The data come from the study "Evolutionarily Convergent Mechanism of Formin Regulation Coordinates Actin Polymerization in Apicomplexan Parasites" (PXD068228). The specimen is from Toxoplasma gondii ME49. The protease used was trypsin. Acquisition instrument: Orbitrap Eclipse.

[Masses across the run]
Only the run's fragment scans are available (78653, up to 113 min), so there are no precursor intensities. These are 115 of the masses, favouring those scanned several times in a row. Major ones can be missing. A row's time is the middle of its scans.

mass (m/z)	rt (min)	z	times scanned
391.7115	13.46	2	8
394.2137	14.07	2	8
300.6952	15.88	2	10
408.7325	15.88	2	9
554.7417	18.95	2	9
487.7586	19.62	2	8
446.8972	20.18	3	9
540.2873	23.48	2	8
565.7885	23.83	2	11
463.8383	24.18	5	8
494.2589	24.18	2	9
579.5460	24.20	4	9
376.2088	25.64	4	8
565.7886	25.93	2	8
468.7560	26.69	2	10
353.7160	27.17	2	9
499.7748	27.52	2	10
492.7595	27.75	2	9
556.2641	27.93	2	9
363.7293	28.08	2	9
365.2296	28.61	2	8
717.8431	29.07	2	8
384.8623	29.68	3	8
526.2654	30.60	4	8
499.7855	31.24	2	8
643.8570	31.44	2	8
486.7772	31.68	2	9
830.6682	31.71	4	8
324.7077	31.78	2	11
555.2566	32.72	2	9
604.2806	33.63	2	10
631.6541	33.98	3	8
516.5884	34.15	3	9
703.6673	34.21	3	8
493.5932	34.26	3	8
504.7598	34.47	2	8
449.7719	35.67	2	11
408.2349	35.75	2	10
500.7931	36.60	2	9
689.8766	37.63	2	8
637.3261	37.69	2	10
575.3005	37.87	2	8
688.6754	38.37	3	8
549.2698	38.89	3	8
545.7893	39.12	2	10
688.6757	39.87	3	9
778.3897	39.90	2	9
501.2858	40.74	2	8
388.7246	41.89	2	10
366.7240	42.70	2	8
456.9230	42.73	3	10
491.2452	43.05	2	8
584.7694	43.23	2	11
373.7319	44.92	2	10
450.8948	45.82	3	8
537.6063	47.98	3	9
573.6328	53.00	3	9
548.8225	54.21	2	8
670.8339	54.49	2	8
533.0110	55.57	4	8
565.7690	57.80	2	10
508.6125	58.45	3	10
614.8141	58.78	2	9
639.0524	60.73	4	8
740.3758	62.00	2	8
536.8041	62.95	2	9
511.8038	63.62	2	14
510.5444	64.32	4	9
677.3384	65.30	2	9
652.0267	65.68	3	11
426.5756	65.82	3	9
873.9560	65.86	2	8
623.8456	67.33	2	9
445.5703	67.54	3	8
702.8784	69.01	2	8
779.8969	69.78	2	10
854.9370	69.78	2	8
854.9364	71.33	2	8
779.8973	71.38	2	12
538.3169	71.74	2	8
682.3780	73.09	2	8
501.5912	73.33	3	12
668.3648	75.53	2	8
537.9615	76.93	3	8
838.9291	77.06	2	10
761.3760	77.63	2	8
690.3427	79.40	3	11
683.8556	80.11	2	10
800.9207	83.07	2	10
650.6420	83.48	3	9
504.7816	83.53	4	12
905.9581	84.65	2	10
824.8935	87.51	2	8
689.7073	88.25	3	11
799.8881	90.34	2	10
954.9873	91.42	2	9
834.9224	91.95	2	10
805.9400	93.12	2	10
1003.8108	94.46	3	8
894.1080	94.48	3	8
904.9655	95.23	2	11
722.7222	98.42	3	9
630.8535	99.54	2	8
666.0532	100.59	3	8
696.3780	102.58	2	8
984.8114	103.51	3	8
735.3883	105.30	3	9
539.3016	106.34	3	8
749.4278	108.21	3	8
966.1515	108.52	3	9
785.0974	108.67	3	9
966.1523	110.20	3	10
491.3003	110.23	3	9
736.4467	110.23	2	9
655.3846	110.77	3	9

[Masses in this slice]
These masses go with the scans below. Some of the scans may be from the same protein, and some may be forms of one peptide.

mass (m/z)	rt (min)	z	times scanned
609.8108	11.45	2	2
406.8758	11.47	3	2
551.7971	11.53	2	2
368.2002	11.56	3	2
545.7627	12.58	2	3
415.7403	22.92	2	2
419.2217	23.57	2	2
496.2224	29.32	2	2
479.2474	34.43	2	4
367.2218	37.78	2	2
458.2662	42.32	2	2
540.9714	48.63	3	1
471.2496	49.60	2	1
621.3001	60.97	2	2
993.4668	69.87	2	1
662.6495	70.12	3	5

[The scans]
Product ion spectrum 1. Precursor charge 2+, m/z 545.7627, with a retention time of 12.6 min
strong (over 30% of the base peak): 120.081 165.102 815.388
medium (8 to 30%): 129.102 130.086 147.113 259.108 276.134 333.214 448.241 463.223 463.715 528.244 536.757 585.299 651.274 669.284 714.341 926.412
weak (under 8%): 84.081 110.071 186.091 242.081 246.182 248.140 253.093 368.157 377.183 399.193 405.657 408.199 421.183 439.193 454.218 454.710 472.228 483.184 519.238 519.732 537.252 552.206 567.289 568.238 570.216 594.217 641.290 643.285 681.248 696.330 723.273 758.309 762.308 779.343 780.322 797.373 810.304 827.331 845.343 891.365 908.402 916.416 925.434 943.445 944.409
Best match: FQTEHDSVK
Confidence: confident
Protein: Kinesin heavy chain, putative (TGME49_273560, A0A125YU28)
Peak annotations: 84.08 immonium K-NH3, 110.07 immonium H, 120.08 immonium F, 129.10 y1-H2O+, 130.09 y1-NH3+, 147.11 y1+, 246.18 y2+, 248.14 a2+, 253.09 int. HD, 259.11 b2-NH3+, 276.13 b2+, 333.21 y3+, 368.16 int. TEH, 377.18 b3+, 399.19 y7-H2O++, 408.20 y7++, 439.19 int. HDSV, 448.24 y4+, 463.22 y8-H2O++, 463.72 y8-NH3++, 472.23 y8++, 483.18 int. TEHD, 536.76 parent-H2O++, 537.25 parent-NH3++, 567.29 y5-H2O+, 585.30 y5+, 643.29 b5+, 696.33 y6-H2O+, 714.34 y6+, 758.31 b6+, 797.37 y7-H2O+, 815.39 y7+, 827.33 b7-H2O+, 845.34 b7+, 916.42 a8+, 925.43 y8-H2O+, 943.45 y8+, 944.41 b8+

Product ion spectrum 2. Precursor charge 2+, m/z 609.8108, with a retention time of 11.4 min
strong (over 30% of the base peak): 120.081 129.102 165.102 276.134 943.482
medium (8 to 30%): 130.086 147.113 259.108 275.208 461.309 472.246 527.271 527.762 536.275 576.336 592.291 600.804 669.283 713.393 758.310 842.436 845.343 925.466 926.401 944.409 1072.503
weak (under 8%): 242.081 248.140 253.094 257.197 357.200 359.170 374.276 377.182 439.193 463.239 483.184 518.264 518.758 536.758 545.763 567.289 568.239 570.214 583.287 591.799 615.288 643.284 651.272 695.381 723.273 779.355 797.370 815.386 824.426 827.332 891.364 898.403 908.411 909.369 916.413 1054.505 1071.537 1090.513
Relative to scan 1, this peptide measures about 128.10 Da heavier. Shared peaks include that scan's b2+, b3+, b5+, b6+, b7+, b8+ and y1+. Shifted by that mass: scan 1's y2+ to 374.28 (y3+ here), y3+ to 461.31 (y4+ here), y4+ to 576.34 (y5+ here), y5+ to 713.39 (y6+ here), y6+ to 842.44 (y7+ here).
Best match: FQTEHDSVKK
Confidence: confident
Protein: Kinesin heavy chain, putative (TGME49_273560, A0A125YU28)
Peak annotations: 120.08 immonium F, 129.10 y1-H2O+, 130.09 y1-NH3+, 147.11 y1+, 248.14 a2+, 253.09 int. HD, 257.20 y2-H2O+, 259.11 b2-NH3+, 275.21 y2+, 276.13 b2+, 357.20 y6++, 359.17 b3-H2O+, 374.28 y3+, 377.18 b3+, 439.19 int. HDSV, 461.31 y4+, 463.24 y8-H2O++, 472.25 y8++, 483.18 int. TEHD, 527.27 y9-H2O++, 527.76 y9-NH3++, 536.28 y9++, 536.76 b9++, 576.34 y5+, 600.80 parent-H2O++, 615.29 a5+, 643.28 b5+, 695.38 y6-H2O+, 713.39 y6+, 758.31 b6+, 824.43 y7-H2O+, 827.33 b7-H2O+, 842.44 y7+, 845.34 b7+, 916.41 a8+, 925.47 y8-H2O+, 926.40 b8-H2O+, 943.48 y8+, 944.41 b8+, 1054.51 b9-H2O+, 1071.54 y9+, 1072.50 b9+

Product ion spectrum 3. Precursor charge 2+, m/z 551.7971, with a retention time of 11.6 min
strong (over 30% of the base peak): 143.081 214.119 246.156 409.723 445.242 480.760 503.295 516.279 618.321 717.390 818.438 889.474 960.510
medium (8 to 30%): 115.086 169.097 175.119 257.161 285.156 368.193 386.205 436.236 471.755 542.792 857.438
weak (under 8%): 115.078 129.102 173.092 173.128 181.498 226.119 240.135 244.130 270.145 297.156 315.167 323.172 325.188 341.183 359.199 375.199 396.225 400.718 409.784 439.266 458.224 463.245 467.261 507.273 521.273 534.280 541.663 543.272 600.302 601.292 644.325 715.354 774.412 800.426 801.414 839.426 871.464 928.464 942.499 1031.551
Best match: AAAATVDKEAR
Confidence: confident
Protein: Kinesin heavy chain, putative (TGME49_273560, A0A125YU28)
Peak annotations: 115.09 a2+, 143.08 b2+, 173.09 int. AT, 175.12 y1+, 214.12 b3+, 244.13 int. DK, 246.16 y2+, 257.16 a4+, 285.16 b4+, 315.17 int. AAAT, 359.20 y6++, 368.19 b5-H2O+, 375.20 y3+, 386.21 b5+, 400.72 y7-H2O++, 409.72 y7++, 436.24 y8-H2O++, 445.24 y8++, 467.26 b6-H2O+, 471.76 y9-H2O++, 480.76 y9++, 503.30 y4+, 507.27 y10-H2O++, 516.28 y10++, 542.79 parent-H2O++, 600.30 b7+, 601.29 y5-NH3+, 618.32 y5+, 717.39 y6+, 800.43 y7-H2O+, 801.41 y7-NH3+, 818.44 y7+, 839.43 b9-H2O+, 857.44 b9+, 871.46 y8-H2O+, 889.47 y8+, 942.50 y9-H2O+, 960.51 y9+, 1031.55 y10+

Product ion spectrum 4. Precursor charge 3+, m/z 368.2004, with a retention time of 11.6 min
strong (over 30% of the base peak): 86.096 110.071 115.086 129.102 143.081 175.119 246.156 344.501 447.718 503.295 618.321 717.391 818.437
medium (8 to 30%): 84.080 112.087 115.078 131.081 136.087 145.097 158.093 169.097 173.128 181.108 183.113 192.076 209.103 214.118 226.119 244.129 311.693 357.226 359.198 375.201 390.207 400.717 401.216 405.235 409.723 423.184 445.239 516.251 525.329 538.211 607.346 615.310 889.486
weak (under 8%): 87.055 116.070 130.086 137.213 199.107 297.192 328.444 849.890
The same neutral mass as scan 3, at another charge and at about the same time. Recurring here: scan 3's y3+, y4+, y5+, y6+, y6++, y7+, y7++ and y8++.
Best match: AAAATVDKEAR
Confidence: confident
Protein: Kinesin heavy chain, putative (TGME49_273560, A0A125YU28)
Peak annotations: 84.08 immonium K-NH3, 112.09 immonium R-NH3, 115.09 a2+, 143.08 b2+, 158.09 y1-NH3+, 175.12 y1+, 214.12 b3+, 244.13 int. DK, 246.16 y2+, 359.20 y6++, 375.20 y3+, 400.72 y7-H2O++, 409.72 y7++, 445.24 y8++, 503.30 y4+, 618.32 y5+, 717.39 y6+, 818.44 y7+

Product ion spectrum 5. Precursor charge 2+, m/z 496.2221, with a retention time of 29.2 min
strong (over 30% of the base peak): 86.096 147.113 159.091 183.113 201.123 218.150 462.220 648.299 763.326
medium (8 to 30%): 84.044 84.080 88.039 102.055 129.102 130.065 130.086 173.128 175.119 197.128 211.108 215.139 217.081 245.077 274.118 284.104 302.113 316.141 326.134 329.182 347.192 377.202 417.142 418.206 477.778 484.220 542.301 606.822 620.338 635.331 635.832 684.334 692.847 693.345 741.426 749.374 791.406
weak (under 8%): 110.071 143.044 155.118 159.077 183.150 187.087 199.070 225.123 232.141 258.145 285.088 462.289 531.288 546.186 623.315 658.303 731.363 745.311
Best match: EVDWDEAK
Confidence: confident
Protein: Kinesin heavy chain, putative (TGME49_273560, A0A125YU28)
Peak annotations: 84.04 immonium E-H2O, 84.08 immonium K-NH3, 88.04 immonium D, 102.06 a1+, 129.10 y1-H2O+, 130.09 y1-NH3+, 147.11 y1+, 159.09 immonium W, 201.12 a2+, 211.11 b2-H2O+, 217.08 int. DE-CO, 218.15 y2+, 245.08 int. DE, 274.12 int. DW-CO, 302.11 int. DW, 316.14 y5-NH3++, 326.13 b3-H2O+, 329.18 y3-H2O+, 347.19 y3+, 417.14 int. DWD, 462.22 y4+, 546.19 int. DWDE, 648.30 y5+, 745.31 y6-H2O+, 763.33 y6+

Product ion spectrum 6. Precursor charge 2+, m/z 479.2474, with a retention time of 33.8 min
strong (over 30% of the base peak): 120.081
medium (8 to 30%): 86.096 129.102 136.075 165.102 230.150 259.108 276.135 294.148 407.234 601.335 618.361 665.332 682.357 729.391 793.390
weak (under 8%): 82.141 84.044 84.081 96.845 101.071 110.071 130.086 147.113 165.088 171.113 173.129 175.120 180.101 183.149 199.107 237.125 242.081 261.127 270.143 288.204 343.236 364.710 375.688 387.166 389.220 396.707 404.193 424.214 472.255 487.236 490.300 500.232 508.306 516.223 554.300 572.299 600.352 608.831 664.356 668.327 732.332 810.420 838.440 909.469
Best match: FQQFIM(+15.99)K
Confidence: confident
Protein: Kinesin heavy chain, putative (TGME49_273560, A0A125YU28)
Peak annotations: 84.04 immonium Q-NH3, 84.08 immonium K-NH3, 86.10 immonium L/I, 101.07 immonium Q, 120.08 immonium F, 129.10 y1-H2O+, 130.09 y1-NH3+, 147.11 y1+, 230.15 y2-CH4SO+, 259.11 b2-NH3+, 261.13 int. IM(+15.99), 276.14 b2+, 294.15 y2+, 343.24 y3-CH4SO+, 387.17 b3-NH3+, 389.22 y3-H2O+, 404.19 b3+, 407.23 y3+, 490.30 y4-CH4SO+, 554.30 y4+, 618.36 y5-CH4SO+, 664.36 b5+, 665.33 y5-NH3+, 682.36 y5+, 793.39 y6-NH3+, 810.42 y6+

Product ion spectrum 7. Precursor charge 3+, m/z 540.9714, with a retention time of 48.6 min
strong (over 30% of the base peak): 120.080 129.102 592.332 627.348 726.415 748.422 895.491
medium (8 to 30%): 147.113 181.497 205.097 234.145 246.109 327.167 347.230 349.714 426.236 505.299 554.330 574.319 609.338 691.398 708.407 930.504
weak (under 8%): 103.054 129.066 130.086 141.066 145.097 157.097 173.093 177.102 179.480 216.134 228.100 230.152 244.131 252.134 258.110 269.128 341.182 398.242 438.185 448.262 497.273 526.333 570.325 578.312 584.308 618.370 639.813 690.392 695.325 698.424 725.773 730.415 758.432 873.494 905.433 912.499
Best match: ATKPTAGVFGVSGTLSK
Confidence: confident
Protein: Kinesin heavy chain, putative (TGME49_273560, A0A125YU28)
Peak annotations: 120.08 immonium F, 129.07 int. AG, 129.10 y1-H2O+, 130.09 y1-NH3+, 145.10 a2+, 147.11 y1+, 157.10 int. GV, 173.09 b2+, 177.10 int. FG-CO, 205.10 int. FG, 216.13 y2-H2O+, 228.10 int. SGT-H2O, 230.15 int. TK, 234.15 y2+, 244.13 int. GVS, 246.11 int. SGT, 327.17 int. PTAG, 347.23 y3+, 398.24 b4+, 426.24 int. PTAGV, 505.30 y5+, 570.33 b6+, 574.32 y6-H2O+, 578.31 b13-H2O++, 592.33 y6+, 609.34 b7-H2O+, 627.35 b7+, 691.40 y7+, 698.42 a8+, 708.41 b8-H2O+, 726.42 b8+, 730.42 y8-H2O+, 748.42 y8+, 873.49 b9+, 895.49 y9+, 912.50 b10-H2O+, 930.50 b10+

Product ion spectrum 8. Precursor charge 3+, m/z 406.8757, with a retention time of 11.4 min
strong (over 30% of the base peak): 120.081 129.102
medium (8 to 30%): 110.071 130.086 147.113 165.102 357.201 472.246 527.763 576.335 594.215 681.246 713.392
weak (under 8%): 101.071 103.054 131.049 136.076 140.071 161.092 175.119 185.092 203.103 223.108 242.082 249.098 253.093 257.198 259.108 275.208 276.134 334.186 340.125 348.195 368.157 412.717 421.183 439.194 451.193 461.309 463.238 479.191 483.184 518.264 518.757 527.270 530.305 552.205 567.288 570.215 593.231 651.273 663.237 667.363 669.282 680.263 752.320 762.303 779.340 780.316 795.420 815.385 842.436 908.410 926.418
Same neutral mass as scan 2, in a different charge state and at about the same time. The peaks in common include scan 2's y1+, y2+, y4+, y5+, y6+, y6++, y7+ and y8++.
Best match: FQTEHDSVKK
Confidence: confident
Protein: Kinesin heavy chain, putative (TGME49_273560, A0A125YU28)
Peak annotations: 101.07 immonium Q, 110.07 immonium H, 120.08 immonium F, 129.10 y1-H2O+, 130.09 y1-NH3+, 147.11 y1+, 253.09 int. HD, 257.20 y2-H2O+, 259.11 b2-NH3+, 275.21 y2+, 276.13 b2+, 340.13 int. HDS, 348.20 y6-H2O++, 357.20 y6++, 368.16 int. TEH, 412.72 y7-H2O++, 439.19 int. HDSV, 461.31 y4+, 463.24 y8-H2O++, 472.25 y8++, 483.18 int. TEHD, 527.27 y9-H2O++, 527.76 y9-NH3++, 576.34 y5+, 713.39 y6+, 842.44 y7+

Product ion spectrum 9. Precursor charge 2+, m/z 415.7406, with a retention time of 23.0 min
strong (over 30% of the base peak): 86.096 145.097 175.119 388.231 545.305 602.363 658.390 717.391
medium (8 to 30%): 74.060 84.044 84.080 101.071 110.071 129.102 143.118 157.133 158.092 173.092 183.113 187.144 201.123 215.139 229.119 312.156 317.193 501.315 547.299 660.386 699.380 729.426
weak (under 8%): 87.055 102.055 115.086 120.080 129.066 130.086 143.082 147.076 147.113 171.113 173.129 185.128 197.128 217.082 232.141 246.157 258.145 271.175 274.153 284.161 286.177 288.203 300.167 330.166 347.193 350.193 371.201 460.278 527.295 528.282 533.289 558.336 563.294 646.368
Best match: LDTLAAAR
Confidence: confident
Protein: Kinesin heavy chain, putative (TGME49_273560, A0A125YU28)
Peak annotations: 74.06 immonium T, 86.10 immonium L/I, 115.09 int. AA-CO, 143.08 int. AA, 157.13 int. LA-CO, 158.09 y1-NH3+, 175.12 y1+, 185.13 int. LA, 187.14 int. TL-CO, 197.13 int. TL-H2O, 201.12 a2+, 215.14 int. TL, 217.08 int. DT, 229.12 b2+, 246.16 y2+, 286.18 int. TLA, 300.17 y3-NH3+, 312.16 b3-H2O+, 317.19 y3+, 330.17 b3+, 350.19 y7-H2O++, 371.20 y4-NH3+, 388.23 y4+, 501.32 y5+, 602.36 y6+, 699.38 y7-H2O+, 717.39 y7+

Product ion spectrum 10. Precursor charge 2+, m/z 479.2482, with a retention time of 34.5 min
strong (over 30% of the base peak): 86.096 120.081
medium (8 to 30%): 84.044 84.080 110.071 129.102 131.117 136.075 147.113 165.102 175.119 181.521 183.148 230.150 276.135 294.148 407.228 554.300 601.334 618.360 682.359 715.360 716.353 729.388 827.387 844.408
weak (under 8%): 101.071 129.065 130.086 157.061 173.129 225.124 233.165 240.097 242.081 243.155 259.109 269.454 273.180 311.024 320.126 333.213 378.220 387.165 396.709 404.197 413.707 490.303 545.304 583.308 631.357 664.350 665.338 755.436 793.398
The same precursor as scan 6. The peaks in common include that scan's b2+, b3+, b5+, y1+, y2+, y3+, y4+ and y5+.
Best match: FQQFIM(+15.99)K
Confidence: confident
Protein: Kinesin heavy chain, putative (TGME49_273560, A0A125YU28)
Peak annotations: 84.04 immonium Q-NH3, 84.08 immonium K-NH3, 86.10 immonium L/I, 101.07 immonium Q, 120.08 immonium F, 129.10 y1-H2O+, 130.09 y1-NH3+, 147.11 y1+, 230.15 y2-CH4SO+, 259.11 b2-NH3+, 276.14 b2+, 294.15 y2+, 387.17 b3-NH3+, 404.20 b3+, 407.23 y3+, 490.30 y4-CH4SO+, 554.30 y4+, 618.36 y5-CH4SO+, 664.35 b5+, 665.34 y5-NH3+, 682.36 y5+, 793.40 y6-NH3+

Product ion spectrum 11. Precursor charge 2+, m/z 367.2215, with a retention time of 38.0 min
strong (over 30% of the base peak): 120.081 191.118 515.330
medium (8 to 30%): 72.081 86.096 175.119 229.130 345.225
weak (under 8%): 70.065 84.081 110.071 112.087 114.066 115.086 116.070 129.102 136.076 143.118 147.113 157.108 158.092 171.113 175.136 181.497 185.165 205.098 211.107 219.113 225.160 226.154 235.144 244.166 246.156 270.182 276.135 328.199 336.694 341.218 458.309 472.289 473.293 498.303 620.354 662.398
Best match: AFGLVAR
Confidence: confident
Protein: Kinesin heavy chain, putative (TGME49_273560, A0A125YU28)
Peak annotations: 72.08 immonium V, 86.10 immonium L/I, 112.09 immonium R-NH3, 120.08 immonium F, 143.12 int. GL-CO, 157.11 y1-H2O+, 158.09 y1-NH3+, 171.11 int. GL, 175.12 y1+, 191.12 a2+, 205.10 int. FG, 219.11 b2+, 229.13 y2-NH3+, 246.16 y2+, 270.18 int. GLV, 276.14 b3+, 328.20 y3-NH3+, 341.22 int. GLVA, 345.23 y3+, 458.31 y4+, 498.30 y5-NH3+, 515.33 y5+, 662.40 y6+

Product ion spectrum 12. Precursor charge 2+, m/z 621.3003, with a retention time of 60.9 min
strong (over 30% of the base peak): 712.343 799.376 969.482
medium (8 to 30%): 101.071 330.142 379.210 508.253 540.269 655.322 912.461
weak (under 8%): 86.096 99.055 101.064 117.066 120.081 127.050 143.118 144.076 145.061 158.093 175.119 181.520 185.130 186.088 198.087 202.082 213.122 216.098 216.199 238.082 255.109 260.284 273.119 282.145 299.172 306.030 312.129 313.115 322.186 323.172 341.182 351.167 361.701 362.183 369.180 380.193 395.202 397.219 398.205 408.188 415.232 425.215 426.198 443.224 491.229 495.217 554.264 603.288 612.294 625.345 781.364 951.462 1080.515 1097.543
Best match: GSQGLSGFEGFR
Confidence: confident
Protein: Kinesin heavy chain, putative (TGME49_273560, A0A125YU28)
Peak annotations: 86.10 immonium L/I, 101.07 immonium Q, 117.07 a2+, 120.08 immonium F, 127.05 b2-H2O+, 145.06 b2+, 158.09 y1-NH3+, 175.12 y1+, 186.09 int. QG, 198.09 int. SQ-H2O, 216.10 int. SQ, 255.11 b3-H2O+, 273.12 b3+, 299.17 int. QGL, 312.13 b4-H2O+, 313.12 b4-NH3+, 322.19 y2+, 330.14 b4+, 362.18 y3-NH3+, 379.21 y3+, 415.23 a5+, 425.22 b5-H2O+, 426.20 b5-NH3+, 443.22 b5+, 491.23 y4-NH3+, 508.25 y4+, 540.27 y10-H2O++, 612.29 parent-H2O++, 655.32 y5+, 712.34 y6+, 781.36 y7-H2O+, 799.38 y7+, 912.46 y8+, 969.48 y9+, 1080.52 y10-NH3+, 1097.54 y10+

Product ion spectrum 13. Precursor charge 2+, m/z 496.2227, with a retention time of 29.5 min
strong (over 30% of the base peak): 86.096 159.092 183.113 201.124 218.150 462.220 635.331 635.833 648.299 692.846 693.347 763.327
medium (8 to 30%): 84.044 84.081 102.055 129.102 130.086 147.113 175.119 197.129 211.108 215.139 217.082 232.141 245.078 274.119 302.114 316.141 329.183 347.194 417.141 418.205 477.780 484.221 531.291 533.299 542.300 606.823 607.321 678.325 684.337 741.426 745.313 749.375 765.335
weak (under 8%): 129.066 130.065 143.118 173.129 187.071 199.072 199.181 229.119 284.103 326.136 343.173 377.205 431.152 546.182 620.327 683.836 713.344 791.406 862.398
The same precursor as scan 5 and at about the same time. The peaks in common include scan 5's y1+, y2+, y3+, y4+, y5+ and y6+.
Best match: EVDWDEAK
Confidence: confident
Protein: Kinesin heavy chain, putative (TGME49_273560, A0A125YU28)
Peak annotations: 84.04 immonium E-H2O, 84.08 immonium K-NH3, 102.06 a1+, 129.10 y1-H2O+, 130.09 y1-NH3+, 147.11 y1+, 159.09 immonium W, 201.12 a2+, 211.11 b2-H2O+, 217.08 int. DE-CO, 218.15 y2+, 229.12 b2+, 245.08 int. DE, 274.12 int. DW-CO, 302.11 int. DW, 316.14 y5-NH3++, 326.14 b3-H2O+, 329.18 y3-H2O+, 347.19 y3+, 417.14 int. DWD, 462.22 y4+, 546.18 int. DWDE, 648.30 y5+, 745.31 y6-H2O+, 763.33 y6+, 862.40 y7+

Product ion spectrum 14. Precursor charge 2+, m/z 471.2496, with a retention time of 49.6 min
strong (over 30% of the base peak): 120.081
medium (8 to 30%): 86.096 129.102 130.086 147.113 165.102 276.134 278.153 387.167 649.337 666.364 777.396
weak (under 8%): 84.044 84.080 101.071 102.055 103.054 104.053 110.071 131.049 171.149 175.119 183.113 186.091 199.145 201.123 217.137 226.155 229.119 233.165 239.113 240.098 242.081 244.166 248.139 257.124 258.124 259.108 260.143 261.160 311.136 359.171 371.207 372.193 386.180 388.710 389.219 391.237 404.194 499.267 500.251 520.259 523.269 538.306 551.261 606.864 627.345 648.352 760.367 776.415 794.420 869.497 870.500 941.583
Against scan 6, the neutral mass is about 16.00 Da lighter. Recurring here: scan 6's b2+, b3+ and y1+. Shifted by that mass: scan 6's y2+ to 278.15, y3+ to 391.24, y4+ to 538.31, y5+ to 666.36, y6+ to 794.42.
Best match: FQQFIMK
Confidence: confident
Protein: Kinesin heavy chain, putative (TGME49_273560, A0A125YU28)
Peak annotations: 84.04 immonium Q-NH3, 84.08 immonium K-NH3, 86.10 immonium L/I, 101.07 immonium Q, 104.05 immonium M, 120.08 immonium F, 129.10 y1-H2O+, 130.09 y1-NH3+, 147.11 y1+, 233.17 int. FI-CO, 248.14 a2+, 257.12 int. QQ, 258.12 b2-H2O+, 259.11 b2-NH3+, 260.14 y2-H2O+, 261.16 int. FI, 276.13 b2+, 278.15 y2+, 386.18 b3-H2O+, 387.17 b3-NH3+, 389.22 int. QFI, 391.24 y3+, 404.19 b3+, 520.26 int. QFIM, 523.27 a4+, 538.31 y4+, 551.26 b4+, 649.34 y5-NH3+, 666.36 y5+, 777.40 y6-NH3+, 794.42 y6+

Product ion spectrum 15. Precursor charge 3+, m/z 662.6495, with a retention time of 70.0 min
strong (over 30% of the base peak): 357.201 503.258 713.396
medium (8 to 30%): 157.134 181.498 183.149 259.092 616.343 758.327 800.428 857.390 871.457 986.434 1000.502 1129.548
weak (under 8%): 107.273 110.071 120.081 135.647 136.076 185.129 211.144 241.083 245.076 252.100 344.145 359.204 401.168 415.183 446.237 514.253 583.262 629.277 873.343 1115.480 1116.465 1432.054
Best match: IADDVDEVEEASPLGSPSR
Confidence: confident
Protein: Kinesin heavy chain, putative (TGME49_273560, A0A125YU28)
Peak annotations: 157.13 a2+, 183.15 int. PL-CO, 185.13 b2+, 211.14 int. PL, 241.08 int. EE-H2O, 245.08 int. DE, 259.09 int. EE, 344.15 int. VDE, 357.20 y7++, 359.20 y3+, 401.17 int. ADDV, 415.18 b4+, 446.24 y4+, 503.26 y5+, 514.25 b5+, 616.34 y6+, 629.28 b6+, 713.40 y7+, 758.33 b7+, 800.43 y8+, 857.39 b8+, 871.46 y9+, 986.43 b9+, 1000.50 y10+, 1115.48 b10+, 1129.55 y11+

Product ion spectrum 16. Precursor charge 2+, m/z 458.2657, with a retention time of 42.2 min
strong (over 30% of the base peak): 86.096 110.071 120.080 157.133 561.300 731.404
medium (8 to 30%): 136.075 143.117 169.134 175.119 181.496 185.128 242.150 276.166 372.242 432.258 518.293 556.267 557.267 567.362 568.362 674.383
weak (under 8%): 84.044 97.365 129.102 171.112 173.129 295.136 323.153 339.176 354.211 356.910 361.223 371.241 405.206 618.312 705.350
Best match: ALGLEAVSR
Confidence: confident
Protein: Kinesin heavy chain, putative (TGME49_273560, A0A125YU28)
Peak annotations: 84.04 immonium E-H2O, 86.10 immonium L/I, 143.12 int. LG-CO, 157.13 a2+, 171.11 int. LG, 175.12 y1+, 185.13 b2+, 242.15 b3+, 361.22 y3+, 432.26 y4+, 561.30 y5+, 674.38 y6+, 731.40 y7+

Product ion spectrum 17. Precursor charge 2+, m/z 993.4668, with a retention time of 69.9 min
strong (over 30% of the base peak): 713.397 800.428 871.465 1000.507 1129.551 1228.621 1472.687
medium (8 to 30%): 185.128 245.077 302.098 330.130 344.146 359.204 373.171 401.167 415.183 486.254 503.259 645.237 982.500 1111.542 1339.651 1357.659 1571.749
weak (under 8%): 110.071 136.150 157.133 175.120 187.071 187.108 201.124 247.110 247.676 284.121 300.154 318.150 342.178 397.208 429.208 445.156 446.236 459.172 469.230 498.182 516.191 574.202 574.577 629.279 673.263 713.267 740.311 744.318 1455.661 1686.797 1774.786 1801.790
The same neutral mass as scan 15, in a different charge state and at about the same time. The peaks in common include scan 15's y3+, y4+, y5+, y7+, y8+, y9+, y10+ and y11+.
Best match: IADDVDEVEEASPLGSPSR
Confidence: confident
Protein: Kinesin heavy chain, putative (TGME49_273560, A0A125YU28)
Peak annotations: 157.13 a2+, 175.12 y1+, 185.13 b2+, 187.07 int. AD, 245.08 int. DE, 300.15 b3+, 302.10 int. ADD, 330.13 int. DDV, 342.18 y3-NH3+, 344.15 int. VDE, 359.20 y3+, 401.17 int. ADDV, 415.18 b4+, 429.21 y4-NH3+, 445.16 int. DDVD, 446.24 y4+, 459.17 int. DVDE, 503.26 y5+, 629.28 b6+, 713.40 y7+, 740.31 b7-H2O+, 800.43 y8+, 871.47 y9+, 982.50 y10-H2O+, 1000.51 y10+, 1111.54 y11-H2O+, 1129.55 y11+, 1228.62 y12+, 1339.65 y13-H2O+, 1357.66 y13+, 1455.66 y14-NH3+, 1472.69 y14+, 1571.75 y15+, 1686.80 y16+

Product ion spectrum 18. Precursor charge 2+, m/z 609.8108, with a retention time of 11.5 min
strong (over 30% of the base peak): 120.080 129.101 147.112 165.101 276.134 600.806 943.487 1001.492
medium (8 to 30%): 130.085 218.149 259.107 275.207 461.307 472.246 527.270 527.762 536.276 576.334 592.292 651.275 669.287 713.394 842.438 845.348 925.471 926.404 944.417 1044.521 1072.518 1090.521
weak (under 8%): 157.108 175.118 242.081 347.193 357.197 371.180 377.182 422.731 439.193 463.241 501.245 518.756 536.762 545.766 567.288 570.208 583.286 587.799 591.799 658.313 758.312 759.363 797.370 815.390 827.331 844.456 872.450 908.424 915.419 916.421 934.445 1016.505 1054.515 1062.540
Same precursor as scan 2 and at about the same time. Shared peaks include scan 2's y4+, y5+, y6+, y6++, y7+, y8+, y8++ and y9++.
Best match: FQTEHDSVKK
Confidence: confident
Protein: Kinesin heavy chain, putative (TGME49_273560, A0A125YU28)
Peak annotations: 120.08 immonium F, 129.10 y1-H2O+, 130.09 y1-NH3+, 147.11 y1+, 259.11 b2-NH3+, 275.21 y2+, 276.13 b2+, 357.20 y6++, 377.18 b3+, 439.19 int. HDSV, 461.31 y4+, 463.24 y8-H2O++, 472.25 y8++, 527.27 y9-H2O++, 527.76 y9-NH3++, 536.28 y9++, 536.76 b9++, 576.33 y5+, 600.81 parent-H2O++, 713.39 y6+, 758.31 b6+, 827.33 b7-H2O+, 842.44 y7+, 845.35 b7+, 916.42 a8+, 925.47 y8-H2O+, 926.40 b8-H2O+, 943.49 y8+, 944.42 b8+, 1072.52 b9+

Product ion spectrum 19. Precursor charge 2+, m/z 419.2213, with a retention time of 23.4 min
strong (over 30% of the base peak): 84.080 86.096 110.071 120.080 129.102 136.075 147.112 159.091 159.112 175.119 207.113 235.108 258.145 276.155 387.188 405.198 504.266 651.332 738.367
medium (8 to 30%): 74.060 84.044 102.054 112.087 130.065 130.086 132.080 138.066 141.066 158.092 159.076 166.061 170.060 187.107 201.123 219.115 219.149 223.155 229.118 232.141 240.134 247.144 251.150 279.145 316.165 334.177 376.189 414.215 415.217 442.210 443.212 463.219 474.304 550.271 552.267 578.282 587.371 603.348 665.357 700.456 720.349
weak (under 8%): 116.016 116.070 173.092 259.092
Best match: VSFVEEK
Confidence: confident
Protein: Kinesin heavy chain, putative (TGME49_273560, A0A125YU28)
Peak annotations: 84.04 immonium E-H2O, 84.08 immonium K-NH3, 102.05 immonium E, 120.08 immonium F, 129.10 y1-H2O+, 130.09 y1-NH3+, 147.11 y1+, 159.11 a2+, 187.11 b2+, 201.12 int. VE-CO, 207.11 int. SF-CO, 219.15 int. FV-CO, 229.12 int. VE, 235.11 int. SF, 247.14 int. FV, 258.15 y2-H2O+, 259.09 int. EE, 276.16 y2+, 316.17 b3-H2O+, 334.18 b3+, 376.19 int. FVE, 387.19 y3-H2O+, 405.20 y3+, 463.22 int. SFVE, 504.27 y4+, 651.33 y5+, 720.35 y6-H2O+, 738.37 y6+

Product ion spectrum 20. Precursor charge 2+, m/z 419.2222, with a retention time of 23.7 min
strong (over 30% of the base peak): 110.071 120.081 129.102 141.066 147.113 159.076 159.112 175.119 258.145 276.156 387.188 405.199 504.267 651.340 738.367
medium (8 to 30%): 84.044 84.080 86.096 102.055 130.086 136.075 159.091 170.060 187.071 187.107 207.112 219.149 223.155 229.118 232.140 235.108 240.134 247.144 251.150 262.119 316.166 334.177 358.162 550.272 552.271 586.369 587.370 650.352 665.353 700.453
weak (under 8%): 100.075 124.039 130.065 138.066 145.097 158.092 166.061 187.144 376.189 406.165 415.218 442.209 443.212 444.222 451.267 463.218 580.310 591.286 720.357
The same precursor as scan 19 and at about the same time. Shared peaks include that scan's b2+, b3+, y1+, y2+, y3+, y4+, y5+ and y6+.
Best match: VSFVEEK
Confidence: confident
Protein: Kinesin heavy chain, putative (TGME49_273560, A0A125YU28)
Peak annotations: 84.04 immonium E-H2O, 84.08 immonium K-NH3, 102.06 immonium E, 120.08 immonium F, 129.10 y1-H2O+, 130.09 y1-NH3+, 147.11 y1+, 159.11 a2+, 187.11 b2+, 207.11 int. SF-CO, 219.15 int. FV-CO, 229.12 int. VE, 235.11 int. SF, 247.14 int. FV, 258.15 y2-H2O+, 276.16 y2+, 316.17 b3-H2O+, 334.18 b3+, 358.16 int. VEE, 376.19 int. FVE, 387.19 y3-H2O+, 405.20 y3+, 463.22 int. SFVE, 504.27 y4+, 651.34 y5+, 720.36 y6-H2O+, 738.37 y6+

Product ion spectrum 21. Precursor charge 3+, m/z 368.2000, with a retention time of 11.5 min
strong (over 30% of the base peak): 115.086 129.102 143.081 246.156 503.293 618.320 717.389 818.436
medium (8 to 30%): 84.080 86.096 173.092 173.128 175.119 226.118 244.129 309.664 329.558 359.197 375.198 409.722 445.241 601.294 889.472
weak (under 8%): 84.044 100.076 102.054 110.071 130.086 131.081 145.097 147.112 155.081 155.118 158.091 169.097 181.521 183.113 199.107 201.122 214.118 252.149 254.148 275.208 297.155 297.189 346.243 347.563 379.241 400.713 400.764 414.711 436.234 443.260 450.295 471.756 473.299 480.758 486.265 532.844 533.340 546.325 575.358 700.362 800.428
The same precursor as scan 4 and at about the same time. Recurring here: scan 4's y3+, y4+, y5+, y6+, y6++, y7+, y7++ and y8++.
Best match: AAAATVDKEAR
Confidence: confident
Protein: Kinesin heavy chain, putative (TGME49_273560, A0A125YU28)
Peak annotations: 84.04 immonium E-H2O, 84.08 immonium K-NH3, 102.05 immonium E, 115.09 a2+, 143.08 b2+, 145.10 int. AT-CO, 155.08 int. AT-H2O, 158.09 y1-NH3+, 173.09 int. AT, 173.13 int. TV-CO, 175.12 y1+, 183.11 int. TV-H2O, 201.12 int. TV, 214.12 b3+, 244.13 int. DK, 246.16 y2+, 252.15 y4++, 309.66 y5++, 359.20 y6++, 375.20 y3+, 400.71 y7-H2O++, 409.72 y7++, 436.23 y8-H2O++, 445.24 y8++, 471.76 y9-H2O++, 480.76 y9++, 486.27 y4-NH3+, 503.29 y4+, 601.29 y5-NH3+, 618.32 y5+, 700.36 y6-NH3+, 717.39 y6+, 800.43 y7-H2O+, 818.44 y7+, 889.47 y8+

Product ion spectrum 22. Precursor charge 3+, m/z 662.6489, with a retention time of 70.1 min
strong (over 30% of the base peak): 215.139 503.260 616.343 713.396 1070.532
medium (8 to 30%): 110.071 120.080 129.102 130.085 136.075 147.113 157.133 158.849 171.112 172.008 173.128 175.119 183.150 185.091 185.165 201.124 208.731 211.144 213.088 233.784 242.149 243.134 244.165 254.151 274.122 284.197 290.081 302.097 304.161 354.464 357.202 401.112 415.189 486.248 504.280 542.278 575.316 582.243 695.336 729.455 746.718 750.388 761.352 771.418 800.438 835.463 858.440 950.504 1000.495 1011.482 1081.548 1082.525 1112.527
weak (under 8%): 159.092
Same precursor as scan 15 and at about the same time. Shared peaks include that scan's b4+, y5+, y6+, y7+, y7++, y8+ and y10+.
Best match: IADDVDEVEEASPLGSPSR
Confidence: probable
Protein: Kinesin heavy chain, putative (TGME49_273560, A0A125YU28)
Peak annotations: 157.13 a2+, 175.12 y1+, 302.10 int. ADD, 357.20 y7++, 415.19 b4+, 503.26 y5+, 616.34 y6+, 713.40 y7+, 800.44 y8+, 1000.50 y10+, 1112.53 y11-NH3+

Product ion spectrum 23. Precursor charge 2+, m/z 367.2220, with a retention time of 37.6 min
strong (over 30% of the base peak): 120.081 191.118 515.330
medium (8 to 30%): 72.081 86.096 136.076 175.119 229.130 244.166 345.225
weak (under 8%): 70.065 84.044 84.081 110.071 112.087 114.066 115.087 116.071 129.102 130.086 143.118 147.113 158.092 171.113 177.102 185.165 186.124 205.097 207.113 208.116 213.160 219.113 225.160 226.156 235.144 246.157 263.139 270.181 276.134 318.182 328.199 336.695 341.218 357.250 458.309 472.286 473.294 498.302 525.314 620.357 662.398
The same precursor as scan 11 and at about the same time. The peaks in common include that scan's b2+, b3+, y1+, y2+, y3+, y4+, y5+ and y6+.
Best match: AFGLVAR
Confidence: confident
Protein: Kinesin heavy chain, putative (TGME49_273560, A0A125YU28)
Peak annotations: 72.08 immonium V, 86.10 immonium L/I, 112.09 immonium R-NH3, 120.08 immonium F, 143.12 int. GL-CO, 158.09 y1-NH3+, 171.11 int. GL, 175.12 y1+, 177.10 int. FG-CO, 185.17 int. LV-CO, 191.12 a2+, 205.10 int. FG, 213.16 int. LV, 219.11 b2+, 229.13 y2-NH3+, 246.16 y2+, 270.18 int. GLV, 276.13 b3+, 318.18 int. FGL, 328.20 y3-NH3+, 341.22 int. GLVA, 345.23 y3+, 458.31 y4+, 498.30 y5-NH3+, 515.33 y5+, 662.40 y6+

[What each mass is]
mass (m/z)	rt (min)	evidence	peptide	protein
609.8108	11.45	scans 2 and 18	FQTEHDSVKK	Kinesin heavy chain, putative (A0A125YU28)
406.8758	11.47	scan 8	FQTEHDSVKK	Kinesin heavy chain, putative (A0A125YU28)
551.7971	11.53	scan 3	AAAATVDKEAR	Kinesin heavy chain, putative (A0A125YU28)
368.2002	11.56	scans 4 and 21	AAAATVDKEAR	Kinesin heavy chain, putative (A0A125YU28)
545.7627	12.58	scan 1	FQTEHDSVK	Kinesin heavy chain, putative (A0A125YU28)
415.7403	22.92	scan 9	LDTLAAAR	Kinesin heavy chain, putative (A0A125YU28)
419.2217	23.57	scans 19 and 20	VSFVEEK	Kinesin heavy chain, putative (A0A125YU28)
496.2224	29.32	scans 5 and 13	EVDWDEAK	Kinesin heavy chain, putative (A0A125YU28)
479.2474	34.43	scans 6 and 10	FQQFIM(+15.99)K	Kinesin heavy chain, putative (A0A125YU28)
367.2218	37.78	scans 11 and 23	AFGLVAR	Kinesin heavy chain, putative (A0A125YU28)
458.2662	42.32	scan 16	ALGLEAVSR	Kinesin heavy chain, putative (A0A125YU28)
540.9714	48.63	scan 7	ATKPTAGVFGVSGTLSK	Kinesin heavy chain, putative (A0A125YU28)
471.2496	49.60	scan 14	FQQFIMK	Kinesin heavy chain, putative (A0A125YU28)
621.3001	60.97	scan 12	GSQGLSGFEGFR	Kinesin heavy chain, putative (A0A125YU28)
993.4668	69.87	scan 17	IADDVDEVEEASPLGSPSR	Kinesin heavy chain, putative (A0A125YU28)
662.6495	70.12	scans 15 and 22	IADDVDEVEEASPLGSPSR	Kinesin heavy chain, putative (A0A125YU28)

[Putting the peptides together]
- Scans 1, 2, 3, 4, 5, 6, 7, 8, 9, 10, 11, 12, 13, 14, 15, 16, 17, 18, 19, 20, 21, 22 and 23: 12 peptides of Kinesin heavy chain, putative (TGME49_273560, A0A125YU28). These scans cover residues 510-533, 539-550, 552-559, 586-592, 662-669, 715-725, 745-770, 881-889 and 894-903 of its 1641 residues.